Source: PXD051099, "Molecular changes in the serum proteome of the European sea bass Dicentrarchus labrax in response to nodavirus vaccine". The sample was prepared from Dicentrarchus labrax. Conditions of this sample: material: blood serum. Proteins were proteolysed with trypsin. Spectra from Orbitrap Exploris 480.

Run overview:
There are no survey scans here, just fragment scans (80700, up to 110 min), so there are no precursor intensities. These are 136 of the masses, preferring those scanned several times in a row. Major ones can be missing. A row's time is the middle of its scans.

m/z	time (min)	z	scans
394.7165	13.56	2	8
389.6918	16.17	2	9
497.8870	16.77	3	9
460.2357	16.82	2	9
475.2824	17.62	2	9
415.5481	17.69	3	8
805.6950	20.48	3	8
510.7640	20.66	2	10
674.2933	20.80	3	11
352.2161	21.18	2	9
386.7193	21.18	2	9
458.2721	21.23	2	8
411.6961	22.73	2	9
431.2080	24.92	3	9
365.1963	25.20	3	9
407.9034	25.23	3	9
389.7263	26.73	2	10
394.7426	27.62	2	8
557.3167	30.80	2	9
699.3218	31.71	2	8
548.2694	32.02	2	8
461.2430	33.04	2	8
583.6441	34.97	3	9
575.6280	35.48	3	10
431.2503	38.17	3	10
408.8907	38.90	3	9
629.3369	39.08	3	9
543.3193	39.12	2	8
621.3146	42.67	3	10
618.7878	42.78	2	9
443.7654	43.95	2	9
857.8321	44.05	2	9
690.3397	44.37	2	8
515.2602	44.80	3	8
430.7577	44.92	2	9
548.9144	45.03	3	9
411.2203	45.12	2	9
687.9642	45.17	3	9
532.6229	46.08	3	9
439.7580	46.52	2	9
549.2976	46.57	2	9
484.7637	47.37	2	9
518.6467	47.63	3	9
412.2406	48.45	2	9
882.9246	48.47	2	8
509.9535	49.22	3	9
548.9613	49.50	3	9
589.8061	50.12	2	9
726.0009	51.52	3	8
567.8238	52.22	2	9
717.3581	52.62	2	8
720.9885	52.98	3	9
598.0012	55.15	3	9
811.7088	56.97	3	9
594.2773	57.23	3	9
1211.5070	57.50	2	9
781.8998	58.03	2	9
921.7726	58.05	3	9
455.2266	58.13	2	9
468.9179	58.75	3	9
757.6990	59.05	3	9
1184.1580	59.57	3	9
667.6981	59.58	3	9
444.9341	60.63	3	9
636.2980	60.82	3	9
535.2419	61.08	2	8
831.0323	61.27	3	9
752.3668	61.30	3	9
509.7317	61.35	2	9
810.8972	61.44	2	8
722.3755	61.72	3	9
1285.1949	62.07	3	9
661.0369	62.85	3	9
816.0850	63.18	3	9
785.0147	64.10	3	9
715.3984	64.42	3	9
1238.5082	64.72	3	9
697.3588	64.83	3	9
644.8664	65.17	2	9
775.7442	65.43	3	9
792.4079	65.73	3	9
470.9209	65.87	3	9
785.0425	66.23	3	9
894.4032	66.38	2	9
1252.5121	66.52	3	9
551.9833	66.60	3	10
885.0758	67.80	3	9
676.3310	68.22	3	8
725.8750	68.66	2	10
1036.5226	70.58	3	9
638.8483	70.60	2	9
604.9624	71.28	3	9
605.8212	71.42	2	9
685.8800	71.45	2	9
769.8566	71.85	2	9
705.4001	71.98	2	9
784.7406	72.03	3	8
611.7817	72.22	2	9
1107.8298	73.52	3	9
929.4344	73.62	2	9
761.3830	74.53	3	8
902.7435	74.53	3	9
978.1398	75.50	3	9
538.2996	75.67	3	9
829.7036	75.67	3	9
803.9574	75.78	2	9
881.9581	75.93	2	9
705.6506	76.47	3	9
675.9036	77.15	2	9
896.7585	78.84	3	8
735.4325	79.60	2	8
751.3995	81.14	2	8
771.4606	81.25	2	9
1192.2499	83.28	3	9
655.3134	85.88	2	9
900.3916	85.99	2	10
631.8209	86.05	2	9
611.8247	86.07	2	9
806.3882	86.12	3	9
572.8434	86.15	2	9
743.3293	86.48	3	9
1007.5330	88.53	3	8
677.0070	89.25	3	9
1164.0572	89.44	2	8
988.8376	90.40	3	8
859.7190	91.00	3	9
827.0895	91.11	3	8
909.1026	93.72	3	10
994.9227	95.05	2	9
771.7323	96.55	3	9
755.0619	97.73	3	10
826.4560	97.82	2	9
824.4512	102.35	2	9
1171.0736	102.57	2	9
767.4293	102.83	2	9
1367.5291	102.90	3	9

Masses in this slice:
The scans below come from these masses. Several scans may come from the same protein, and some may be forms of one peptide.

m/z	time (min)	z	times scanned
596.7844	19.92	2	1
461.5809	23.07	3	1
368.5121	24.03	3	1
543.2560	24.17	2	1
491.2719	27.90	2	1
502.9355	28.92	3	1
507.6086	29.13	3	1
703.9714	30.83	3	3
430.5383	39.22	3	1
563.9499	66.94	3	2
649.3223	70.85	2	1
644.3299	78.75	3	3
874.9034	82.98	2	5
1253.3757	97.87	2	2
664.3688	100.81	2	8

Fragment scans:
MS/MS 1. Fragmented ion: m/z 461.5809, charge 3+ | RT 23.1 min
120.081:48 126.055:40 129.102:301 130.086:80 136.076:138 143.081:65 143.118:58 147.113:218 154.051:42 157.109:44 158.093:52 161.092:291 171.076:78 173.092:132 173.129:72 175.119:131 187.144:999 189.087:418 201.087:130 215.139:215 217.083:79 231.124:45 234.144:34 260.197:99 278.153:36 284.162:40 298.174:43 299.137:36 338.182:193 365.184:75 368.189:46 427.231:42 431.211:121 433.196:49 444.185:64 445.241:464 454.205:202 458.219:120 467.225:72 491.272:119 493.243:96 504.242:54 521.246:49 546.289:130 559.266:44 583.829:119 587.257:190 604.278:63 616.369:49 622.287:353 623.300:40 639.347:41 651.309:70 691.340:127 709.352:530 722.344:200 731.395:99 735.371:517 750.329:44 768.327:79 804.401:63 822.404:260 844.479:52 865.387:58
Candidate sequences:
- SEGKHLDVEQLK	firm
Source protein: Uncharacterized protein (LOC127358080, A0A8C4EN34)
What each peak is:
189.087 → a2
129.102 → y1-H2O
147.113 → y1
583.829 → y10 2+
491.272 → y8 2+
731.395 → y6
260.197 → y2
130.086 → y1-NH3
217.083 → b2
844.479 → y7
521.246 → b5-H2O
616.369 → y5
639.347 → y11-H2O 2+
Probably co-isolated: TSLEQSMK [z=2] - y2 278.153, y3 365.184, b4 431.211, y4 493.243, y5 622.287, y6 735.371, y7 822.404

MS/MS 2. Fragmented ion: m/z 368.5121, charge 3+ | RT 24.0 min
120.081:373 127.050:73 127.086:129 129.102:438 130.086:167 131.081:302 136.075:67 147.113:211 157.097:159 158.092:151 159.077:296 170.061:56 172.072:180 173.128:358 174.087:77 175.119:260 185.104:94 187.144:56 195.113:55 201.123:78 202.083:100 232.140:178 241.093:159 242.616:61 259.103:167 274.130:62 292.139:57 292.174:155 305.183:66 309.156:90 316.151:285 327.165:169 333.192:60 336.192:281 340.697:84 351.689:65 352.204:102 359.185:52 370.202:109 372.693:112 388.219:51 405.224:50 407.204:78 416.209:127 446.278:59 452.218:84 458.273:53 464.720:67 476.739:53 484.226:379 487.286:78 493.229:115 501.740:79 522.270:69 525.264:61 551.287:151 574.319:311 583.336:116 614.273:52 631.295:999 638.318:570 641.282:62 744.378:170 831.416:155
Candidate sequences:
- TGNSIFDHGR	firm
Source protein: C1q domain-containing protein (LOC127368403, A0A8C4E9R9)
What each peak is:
631.295 → y5
484.226 → y4
120.081 → F immonium
173.128 → internal SI-CO
131.081 → a2
159.077 → b2
316.151 → y5 2+
175.119 → y1
172.072 → internal GN
232.140 → y2
744.378 → y6
259.103 → internal GNS
241.093 → internal GNS-H2O
831.416 → y7
158.092 → y1-NH3
416.209 → y7 2+
493.229 → y9-NH3 2+
372.693 → y6 2+
202.083 → internal NS
185.104 → y3 2+
501.740 → y9 2+
407.204 → y7-H2O 2+
201.123 → internal SI
174.087 → internal NS-CO
464.720 → y8-NH3 2+
242.616 → y4 2+
614.273 → y5-NH3

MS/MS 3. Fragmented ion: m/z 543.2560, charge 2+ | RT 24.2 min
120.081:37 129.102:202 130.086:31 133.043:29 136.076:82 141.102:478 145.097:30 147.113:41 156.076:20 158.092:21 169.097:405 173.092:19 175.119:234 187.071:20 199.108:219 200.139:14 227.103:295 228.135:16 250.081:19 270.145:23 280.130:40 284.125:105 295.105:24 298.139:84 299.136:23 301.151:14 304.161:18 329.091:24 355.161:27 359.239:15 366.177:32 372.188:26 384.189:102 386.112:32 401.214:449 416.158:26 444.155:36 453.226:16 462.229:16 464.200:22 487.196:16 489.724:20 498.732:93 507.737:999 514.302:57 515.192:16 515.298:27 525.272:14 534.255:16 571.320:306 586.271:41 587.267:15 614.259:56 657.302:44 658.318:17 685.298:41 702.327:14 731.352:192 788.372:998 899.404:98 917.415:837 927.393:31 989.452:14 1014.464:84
Candidate sequences:
- APEGC[Carbamidomethyl]GLPER	firm
Source protein: Uncharacterized protein (LOC127358080, A0A8C4EN34)
What each peak is:
507.737 → y9 2+
788.372 → y7
917.415 → y8
141.102 → a2
401.214 → y3
169.097 → b2
571.320 → y5
227.103 → internal PE
175.119 → y1
199.108 → internal PE-CO
731.352 → y6
284.125 → internal PEG
384.189 → y3-NH3
899.404 → y8-H2O
498.732 → y9-H2O 2+
1014.464 → y9
298.139 → b3
514.302 → y4
614.259 → internal PEGC[Carbamidomethyl]GL
657.302 → a7
685.298 → b7
280.130 → b3-H2O
444.155 → internal PEGC[Carbamidomethyl]
366.177 → y6 2+
133.043 → C(cam) immonium
355.161 → b4
270.145 → a3
158.092 → y1-NH3
187.071 → internal EG
304.161 → y2
534.255 → precursor-H2O 2+
515.192 → b5
487.196 → a5

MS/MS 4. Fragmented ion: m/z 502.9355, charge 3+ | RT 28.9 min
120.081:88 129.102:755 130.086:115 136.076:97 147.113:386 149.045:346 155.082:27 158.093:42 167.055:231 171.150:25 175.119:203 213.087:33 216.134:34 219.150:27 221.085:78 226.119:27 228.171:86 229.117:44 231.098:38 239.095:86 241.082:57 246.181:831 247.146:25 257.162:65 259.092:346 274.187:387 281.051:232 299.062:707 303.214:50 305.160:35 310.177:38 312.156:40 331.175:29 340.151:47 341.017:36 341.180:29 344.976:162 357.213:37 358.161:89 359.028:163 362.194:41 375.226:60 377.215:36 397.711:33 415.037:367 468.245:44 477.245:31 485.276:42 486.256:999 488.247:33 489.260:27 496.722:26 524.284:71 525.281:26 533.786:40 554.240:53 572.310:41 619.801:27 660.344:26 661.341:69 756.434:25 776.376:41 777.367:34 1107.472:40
Candidate sequences:
- SRKESYAIYVYK	speculative
Source protein: a variant or close relative of Histone H2B (A0A8P4GPI9), if the peptide is right
What each peak is:
129.102 → y1-H2O
147.113 → y1
130.086 → y1-NH3
136.076 → Y immonium
468.245 → b8 2+
572.310 → y4
310.177 → y2
756.434 → y6

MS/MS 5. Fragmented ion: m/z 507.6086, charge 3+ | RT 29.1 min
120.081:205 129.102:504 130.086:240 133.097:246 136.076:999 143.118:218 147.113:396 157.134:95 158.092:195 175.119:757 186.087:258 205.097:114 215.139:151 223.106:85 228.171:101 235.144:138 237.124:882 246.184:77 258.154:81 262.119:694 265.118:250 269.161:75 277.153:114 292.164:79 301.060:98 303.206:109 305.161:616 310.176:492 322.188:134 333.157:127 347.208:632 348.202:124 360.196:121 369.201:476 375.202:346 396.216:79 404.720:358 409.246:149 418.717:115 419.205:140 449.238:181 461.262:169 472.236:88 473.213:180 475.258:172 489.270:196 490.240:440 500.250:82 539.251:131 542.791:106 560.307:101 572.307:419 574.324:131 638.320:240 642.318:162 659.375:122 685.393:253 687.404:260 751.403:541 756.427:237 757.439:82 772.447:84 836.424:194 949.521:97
Candidate sequences:
- TRKESYAIYVYK	firm
Source protein: Histone H2B (A0A8P4GPI9)
What each peak is:
136.076 → Y immonium
129.102 → y1-H2O
310.176 → y2
572.307 → y4
147.113 → y1
685.393 → y5
130.086 → y1-NH3
756.427 → y6
836.424 → b7
475.258 → b8 2+
409.246 → y3
418.717 → b7 2+
949.521 → b8
258.154 → b2
292.164 → y2-H2O

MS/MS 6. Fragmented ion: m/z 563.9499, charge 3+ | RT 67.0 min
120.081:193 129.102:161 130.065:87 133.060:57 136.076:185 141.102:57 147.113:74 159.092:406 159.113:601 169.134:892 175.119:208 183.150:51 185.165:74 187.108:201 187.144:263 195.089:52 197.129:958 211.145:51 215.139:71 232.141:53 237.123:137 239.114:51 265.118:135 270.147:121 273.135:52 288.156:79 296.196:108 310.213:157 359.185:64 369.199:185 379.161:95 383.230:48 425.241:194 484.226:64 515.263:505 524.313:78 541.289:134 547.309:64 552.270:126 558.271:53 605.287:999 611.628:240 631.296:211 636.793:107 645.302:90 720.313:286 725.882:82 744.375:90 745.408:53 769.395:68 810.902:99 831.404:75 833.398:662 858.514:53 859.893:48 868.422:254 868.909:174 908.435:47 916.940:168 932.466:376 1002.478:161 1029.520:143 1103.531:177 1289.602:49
Compared with scan 2, this peptide measures about 586.31 Da heavier. Recurring here: that scan's y1, y2, y4, y5, y6 and y7.
Candidate sequences:
- SVTLWTGNSIFDHGR	firm
Source protein: C1q domain-containing protein (LOC127368403, A0A8C4E9R9)
What each peak is:
159.113 → a2
159.092 → W immonium
631.296 → y5
175.119 → y1
187.108 → b2
120.081 → F immonium
369.199 → y3
1103.531 → y10
1002.478 → y9
552.270 → y10 2+
270.147 → b3-H2O
636.793 → y11-NH3 2+
645.302 → y11 2+
744.375 → y6
288.156 → b3
831.404 → y7
484.226 → y4
558.271 → precursor-NH3 3+
232.141 → y2
1289.602 → y11
383.230 → b4-H2O

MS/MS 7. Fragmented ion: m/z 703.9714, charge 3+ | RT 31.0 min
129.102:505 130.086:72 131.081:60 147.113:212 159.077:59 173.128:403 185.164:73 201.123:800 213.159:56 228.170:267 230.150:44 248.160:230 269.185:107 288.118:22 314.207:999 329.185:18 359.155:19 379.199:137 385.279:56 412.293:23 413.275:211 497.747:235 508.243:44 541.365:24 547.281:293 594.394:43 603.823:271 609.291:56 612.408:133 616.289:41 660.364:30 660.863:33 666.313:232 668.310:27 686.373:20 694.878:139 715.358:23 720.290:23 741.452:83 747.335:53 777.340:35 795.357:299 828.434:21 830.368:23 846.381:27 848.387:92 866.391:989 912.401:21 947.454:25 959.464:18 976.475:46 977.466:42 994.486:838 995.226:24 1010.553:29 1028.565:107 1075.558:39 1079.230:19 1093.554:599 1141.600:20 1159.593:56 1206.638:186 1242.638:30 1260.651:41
Candidate sequences: not identified
Some peaks fit a peptide that may have been co-isolated: SLIVKAEGTEMTK [z=2] - y1 147.113, b2 201.123, y2 248.160, b3 314.207, y3 379.199, b4 413.275, y4 508.243, y5 609.291, b6 612.408, y6 666.313, b7 741.452, y7 795.357, y8 866.391, y9 994.486, b10 1028.565, y10 1093.554, y11 1206.638, b12 1260.651

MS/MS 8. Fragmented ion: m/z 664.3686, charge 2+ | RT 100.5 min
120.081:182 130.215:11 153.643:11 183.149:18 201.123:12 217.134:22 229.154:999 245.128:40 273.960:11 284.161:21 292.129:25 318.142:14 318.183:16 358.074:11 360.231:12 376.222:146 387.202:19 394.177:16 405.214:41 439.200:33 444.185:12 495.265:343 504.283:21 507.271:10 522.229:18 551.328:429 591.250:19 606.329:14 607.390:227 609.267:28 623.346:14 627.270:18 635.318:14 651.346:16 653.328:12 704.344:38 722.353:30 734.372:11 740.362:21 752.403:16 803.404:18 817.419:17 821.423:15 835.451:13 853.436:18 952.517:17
Candidate sequences:
- LSTFSGFLVFPL	good
Source protein: C1q domain-containing protein (LOC127368403, A0A8C4E9R9)
What each peak is:
229.154 → y2
120.081 → F immonium
376.222 → y3
405.214 → internal SGFL
245.128 → internal FP
439.200 → internal FSGF
722.353 → b7-H2O
292.129 → internal FSG
217.134 → internal FP-CO
284.161 → b3-H2O
740.362 → b7
853.436 → b8
952.517 → b9
318.183 → internal GFL
201.123 → b2

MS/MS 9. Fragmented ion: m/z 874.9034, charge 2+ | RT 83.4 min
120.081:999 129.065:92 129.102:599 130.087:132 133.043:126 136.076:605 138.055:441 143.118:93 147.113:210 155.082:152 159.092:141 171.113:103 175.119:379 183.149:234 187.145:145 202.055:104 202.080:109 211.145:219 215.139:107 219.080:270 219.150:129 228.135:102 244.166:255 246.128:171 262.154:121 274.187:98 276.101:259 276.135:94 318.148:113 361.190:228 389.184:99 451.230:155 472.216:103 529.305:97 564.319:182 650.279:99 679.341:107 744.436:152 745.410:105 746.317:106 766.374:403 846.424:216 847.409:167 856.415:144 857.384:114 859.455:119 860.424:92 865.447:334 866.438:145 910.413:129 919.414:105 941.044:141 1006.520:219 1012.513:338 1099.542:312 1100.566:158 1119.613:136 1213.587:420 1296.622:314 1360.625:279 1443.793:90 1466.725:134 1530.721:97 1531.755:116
Candidate sequences:
- AM[Oxidation]GIM[Oxidation]NSFVSDIFER	firm
Source protein: Histone H2B (A0A8P4GPI9)
What each peak is:
120.081 → F immonium
1213.587 → y10
766.374 → y6
175.119 → y1
1012.513 → y8
865.447 → y7
1296.622 → y11-CH4SO
1099.542 → y9
1360.625 → y11
219.080 → b2
276.101 → b3
361.190 → a4
564.319 → y4
451.230 → y3
155.082 → b2-CH4SO
1466.725 → y13-CH4SO
318.148 → internal M[Oxidation]GI
679.341 → y5
389.184 → b4
1530.721 → y13

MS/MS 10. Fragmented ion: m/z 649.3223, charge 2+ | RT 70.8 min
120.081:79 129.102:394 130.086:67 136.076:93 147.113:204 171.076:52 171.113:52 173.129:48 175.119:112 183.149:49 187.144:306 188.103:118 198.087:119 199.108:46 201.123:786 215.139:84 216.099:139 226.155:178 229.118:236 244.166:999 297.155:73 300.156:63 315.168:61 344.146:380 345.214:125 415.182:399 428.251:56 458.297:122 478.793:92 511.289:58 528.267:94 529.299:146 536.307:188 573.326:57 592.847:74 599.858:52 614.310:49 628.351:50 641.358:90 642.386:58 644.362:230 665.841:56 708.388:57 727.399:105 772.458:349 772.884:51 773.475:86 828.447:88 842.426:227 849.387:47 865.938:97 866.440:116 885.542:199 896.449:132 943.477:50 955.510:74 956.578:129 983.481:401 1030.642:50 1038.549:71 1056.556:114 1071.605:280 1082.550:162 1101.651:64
Candidate sequences:
- NTVSGMC[Carbamidomethyl]LIFR	firm
Source protein: Uncharacterized protein (LOC127358080, A0A8C4EN34)
What each peak is:
983.481 → y8
1082.550 → y9
216.099 → b2
896.449 → y7
198.087 → b2-H2O
188.103 → a2
175.119 → y1
120.081 → F immonium
297.155 → b3-H2O
315.168 → b3
708.388 → y5

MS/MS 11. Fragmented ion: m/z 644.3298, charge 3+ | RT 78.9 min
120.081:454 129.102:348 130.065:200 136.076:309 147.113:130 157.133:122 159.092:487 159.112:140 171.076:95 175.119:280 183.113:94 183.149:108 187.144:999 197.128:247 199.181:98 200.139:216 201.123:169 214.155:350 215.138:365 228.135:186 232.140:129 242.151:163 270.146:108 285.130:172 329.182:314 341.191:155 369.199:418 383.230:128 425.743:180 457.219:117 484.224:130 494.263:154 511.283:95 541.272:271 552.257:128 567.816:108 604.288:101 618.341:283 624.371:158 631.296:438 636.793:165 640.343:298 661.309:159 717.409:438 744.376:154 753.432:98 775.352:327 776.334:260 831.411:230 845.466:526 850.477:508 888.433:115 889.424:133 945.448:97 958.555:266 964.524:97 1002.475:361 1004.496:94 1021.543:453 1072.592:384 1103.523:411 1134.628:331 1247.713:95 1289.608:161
Compared with scan 6, this peptide measures about 241.14 Da heavier. The peaks in common include scan 6's y3, y4, y5, y6, y7, y9, y10 and y11.
Candidate sequences:
- QLSVTLWTGNSIFDHGR	firm
Source protein: C1q domain-containing protein (LOC127368403, A0A8C4E9R9)
What each peak is:
159.092 → W immonium
120.081 → F immonium
631.296 → y5
369.199 → y3
1103.523 → y10
1002.475 → y9
214.155 → a2
329.182 → b3
175.119 → y1
831.411 → y7
636.793 → y11-NH3 2+
242.151 → b2
1289.608 → y11
624.371 → b6-H2O
744.376 → y6
484.224 → y4
232.140 → y2
945.448 → y8
511.283 → b5-H2O

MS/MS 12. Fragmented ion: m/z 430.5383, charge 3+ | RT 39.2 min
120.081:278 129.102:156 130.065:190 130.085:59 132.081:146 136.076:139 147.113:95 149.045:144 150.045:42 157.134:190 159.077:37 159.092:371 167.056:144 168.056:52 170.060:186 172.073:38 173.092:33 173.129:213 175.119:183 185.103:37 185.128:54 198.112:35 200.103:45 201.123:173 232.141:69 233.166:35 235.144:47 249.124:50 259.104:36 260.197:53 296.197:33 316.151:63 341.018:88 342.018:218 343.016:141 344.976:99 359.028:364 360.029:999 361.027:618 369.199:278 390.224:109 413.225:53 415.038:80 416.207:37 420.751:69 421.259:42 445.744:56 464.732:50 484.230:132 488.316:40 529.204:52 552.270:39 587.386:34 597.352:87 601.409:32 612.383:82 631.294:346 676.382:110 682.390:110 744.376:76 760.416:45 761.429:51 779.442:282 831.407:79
Against scan 2, this peptide measures about 186.08 Da heavier. Shared peaks include that scan's y2, y3 2+, y4, y5, y5 2+, y6, y7 and y7 2+.
Candidate sequences:
- WTGNSIFDHGR	firm
Source protein: C1q domain-containing protein (LOC127368403, A0A8C4E9R9)
What each peak is:
159.092 → W immonium
631.294 → y5
369.199 → y3
120.081 → F immonium
175.119 → y1
484.230 → y4
831.407 → y7
744.376 → y6
232.141 → y2
316.151 → y5 2+
529.204 → b5-NH3
552.270 → y10 2+
416.207 → y7 2+
185.103 → y3 2+
259.104 → internal GNS

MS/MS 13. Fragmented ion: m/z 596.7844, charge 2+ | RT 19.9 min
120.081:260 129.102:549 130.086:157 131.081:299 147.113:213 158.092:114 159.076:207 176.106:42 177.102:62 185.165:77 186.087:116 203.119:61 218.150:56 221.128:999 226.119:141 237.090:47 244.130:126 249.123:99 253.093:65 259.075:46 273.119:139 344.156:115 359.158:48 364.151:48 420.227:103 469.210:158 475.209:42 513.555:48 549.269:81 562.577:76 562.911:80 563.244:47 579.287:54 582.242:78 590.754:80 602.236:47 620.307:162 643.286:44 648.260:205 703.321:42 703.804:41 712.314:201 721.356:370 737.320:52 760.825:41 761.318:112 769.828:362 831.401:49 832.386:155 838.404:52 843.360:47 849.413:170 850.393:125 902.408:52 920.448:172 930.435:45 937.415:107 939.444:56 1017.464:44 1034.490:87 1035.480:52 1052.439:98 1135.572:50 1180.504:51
Candidate sequences:
- SANAQTAEC[Carbamidomethyl]LK	firm
Source protein: Uncharacterized protein (LOC127358080, A0A8C4EN34)
What each peak is:
129.102 → y1-H2O
721.356 → y6
131.081 → a2
147.113 → y1
159.076 → b2
920.448 → y8
849.413 → y7
620.307 → y5
130.086 → y1-NH3
832.386 → y7-NH3
273.119 → b3
344.156 → b4
420.227 → y3
1034.490 → y9
549.269 → y4
831.401 → y7-H2O
1017.464 → y9-NH3

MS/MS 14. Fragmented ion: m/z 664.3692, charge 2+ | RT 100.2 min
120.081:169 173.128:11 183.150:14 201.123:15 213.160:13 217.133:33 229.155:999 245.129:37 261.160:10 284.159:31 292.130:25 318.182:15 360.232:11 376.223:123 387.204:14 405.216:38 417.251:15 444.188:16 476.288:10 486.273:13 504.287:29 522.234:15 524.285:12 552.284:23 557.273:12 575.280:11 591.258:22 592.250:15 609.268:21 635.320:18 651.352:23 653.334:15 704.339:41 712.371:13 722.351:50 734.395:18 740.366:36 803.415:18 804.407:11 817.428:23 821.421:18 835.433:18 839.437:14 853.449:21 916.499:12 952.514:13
Same precursor as scan 8 and at about the same time. Shared peaks include that scan's b2, b7, b8, b9, y2 and y3.
Candidate sequences:
- LSTFSGFLVFPL	good
Source protein: C1q domain-containing protein (LOC127368403, A0A8C4E9R9)
What each peak is:
229.155 → y2
120.081 → F immonium
376.223 → y3
722.351 → b7-H2O
405.216 → internal SGFL
245.129 → internal FP
740.366 → b7
217.133 → internal FP-CO
284.159 → b3-H2O
292.130 → internal FSG
853.449 → b8
835.433 → b8-H2O
318.182 → internal GFL
201.123 → b2
417.251 → internal GFLV
712.371 → a7
213.160 → internal LV
952.514 → b9
173.128 → a2
575.280 → b6-H2O
261.160 → internal FL

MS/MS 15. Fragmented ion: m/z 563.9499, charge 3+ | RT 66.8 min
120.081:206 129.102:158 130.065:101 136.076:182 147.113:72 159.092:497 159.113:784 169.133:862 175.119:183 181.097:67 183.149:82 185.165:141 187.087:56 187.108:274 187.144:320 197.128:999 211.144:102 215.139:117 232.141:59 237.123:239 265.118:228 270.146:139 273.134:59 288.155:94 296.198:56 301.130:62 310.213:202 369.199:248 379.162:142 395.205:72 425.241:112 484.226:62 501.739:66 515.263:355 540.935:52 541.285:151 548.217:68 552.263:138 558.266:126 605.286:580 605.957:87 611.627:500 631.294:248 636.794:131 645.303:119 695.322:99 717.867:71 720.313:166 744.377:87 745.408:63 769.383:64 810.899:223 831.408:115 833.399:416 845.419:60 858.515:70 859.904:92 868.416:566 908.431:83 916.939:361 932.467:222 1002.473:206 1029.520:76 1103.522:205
Same precursor as scan 6 and at about the same time. Shared peaks include that scan's y4, y5, y6, y7, y9, y10, y10 2+ and y11 2+.
Candidate sequences:
- SVTLWTGNSIFDHGR	firm
Source protein: C1q domain-containing protein (LOC127368403, A0A8C4E9R9)
What each peak is:
159.113 → a2
159.092 → W immonium
187.108 → b2
369.199 → y3
631.294 → y5
120.081 → F immonium
1002.473 → y9
1103.522 → y10
175.119 → y1
270.146 → b3-H2O
552.263 → y10 2+
636.794 → y11-NH3 2+
645.303 → y11 2+
831.408 → y7
288.155 → b3
744.377 → y6
501.739 → y9 2+
484.226 → y4
845.419 → precursor 2+
232.141 → y2

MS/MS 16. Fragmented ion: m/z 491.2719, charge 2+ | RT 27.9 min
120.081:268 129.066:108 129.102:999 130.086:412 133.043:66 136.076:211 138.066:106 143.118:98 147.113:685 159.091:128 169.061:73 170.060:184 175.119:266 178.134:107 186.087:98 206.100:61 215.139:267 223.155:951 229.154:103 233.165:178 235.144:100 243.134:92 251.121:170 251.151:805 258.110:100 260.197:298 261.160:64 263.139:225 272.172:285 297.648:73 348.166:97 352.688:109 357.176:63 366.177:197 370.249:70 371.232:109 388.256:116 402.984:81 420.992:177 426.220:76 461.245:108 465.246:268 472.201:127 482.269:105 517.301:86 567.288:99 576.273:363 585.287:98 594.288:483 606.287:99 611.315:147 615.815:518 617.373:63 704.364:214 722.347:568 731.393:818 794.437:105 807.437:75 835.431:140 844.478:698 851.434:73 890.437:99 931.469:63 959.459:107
Relative to scan 1, the neutral mass is about 401.19 Da lighter. Recurring here: scan 1's y1, y2, y6 and y7.
Candidate sequences:
- HLDVEQLK	firm
Source protein: Uncharacterized protein (LOC127358080, A0A8C4EN34)
What each peak is:
129.102 → y1-H2O
223.155 → a2
731.393 → y6
251.151 → b2
844.478 → y7
147.113 → y1
722.347 → b6
594.288 → b5
130.086 → y1-NH3
576.273 → b5-H2O
260.197 → y2
465.246 → b4
366.177 → b3
835.431 → b7
472.201 → internal DVEQ
388.256 → y3
371.232 → y3-NH3
482.269 → precursor-H2O 2+
258.110 → internal EQ
348.166 → b3-H2O
517.301 → y4
807.437 → a7
297.648 → b5 2+
357.176 → internal VEQ

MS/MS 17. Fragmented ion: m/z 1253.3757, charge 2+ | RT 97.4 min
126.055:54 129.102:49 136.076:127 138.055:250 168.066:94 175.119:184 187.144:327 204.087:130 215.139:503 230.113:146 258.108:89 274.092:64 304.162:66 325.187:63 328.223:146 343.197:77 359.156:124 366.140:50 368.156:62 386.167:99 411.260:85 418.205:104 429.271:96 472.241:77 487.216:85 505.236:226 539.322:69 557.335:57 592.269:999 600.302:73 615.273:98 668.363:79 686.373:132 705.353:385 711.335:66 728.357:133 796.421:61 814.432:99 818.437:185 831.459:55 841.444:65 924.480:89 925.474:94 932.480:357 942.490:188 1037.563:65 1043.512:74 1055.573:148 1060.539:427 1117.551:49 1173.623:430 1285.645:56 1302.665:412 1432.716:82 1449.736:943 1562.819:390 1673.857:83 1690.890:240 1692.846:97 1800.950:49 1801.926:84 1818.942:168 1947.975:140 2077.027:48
Candidate sequences: not identified

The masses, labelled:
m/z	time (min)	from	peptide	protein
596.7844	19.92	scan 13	SANAQTAEC[Carbamidomethyl]LK	Uncharacterized protein (A0A8C4EN34)
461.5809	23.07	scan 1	SEGKHLDVEQLK	Uncharacterized protein (A0A8C4EN34)
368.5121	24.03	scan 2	TGNSIFDHGR	C1q domain-containing protein (A0A8C4E9R9)
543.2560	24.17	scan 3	APEGC[Carbamidomethyl]GLPER	Uncharacterized protein (A0A8C4EN34)
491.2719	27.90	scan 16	HLDVEQLK	Uncharacterized protein (A0A8C4EN34)
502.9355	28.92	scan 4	SRKESYAIYVYK (only a guess)	a variant or close relative of Histone H2B (A0A8P4GPI9), if the peptide is right
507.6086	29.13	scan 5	TRKESYAIYVYK	Histone H2B (A0A8P4GPI9)
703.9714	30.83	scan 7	unlabelled	-
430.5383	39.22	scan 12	WTGNSIFDHGR	C1q domain-containing protein (A0A8C4E9R9)
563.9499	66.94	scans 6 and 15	SVTLWTGNSIFDHGR	C1q domain-containing protein (A0A8C4E9R9)
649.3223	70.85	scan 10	NTVSGMC[Carbamidomethyl]LIFR	Uncharacterized protein (A0A8C4EN34)
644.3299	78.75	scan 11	QLSVTLWTGNSIFDHGR	C1q domain-containing protein (A0A8C4E9R9)
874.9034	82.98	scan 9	AM[Oxidation]GIM[Oxidation]NSFVSDIFER	Histone H2B (A0A8P4GPI9)
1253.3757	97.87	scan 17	unlabelled	-
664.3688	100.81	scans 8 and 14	LSTFSGFLVFPL	C1q domain-containing protein (A0A8C4E9R9)

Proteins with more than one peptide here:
- Scans 1, 3, 10, 13 and 16: 5 peptides of Uncharacterized protein (LOC127358080, A0A8C4EN34). These scans cover residues 24-33, 88-98, 166-177 and 181-191 of its 221 residues.
- Scans 2, 6, 8, 11, 12, 14 and 15: 5 peptides of C1q domain-containing protein (LOC127368403, A0A8C4E9R9). These scans cover residues 154-182 of its 182 residues.
- Scans 5 and 9: 2 peptides of Histone H2B (A0A8P4GPI9). These scans cover residues 58-69 and 84-98 of its 246 residues. Scan 4 may belong here too.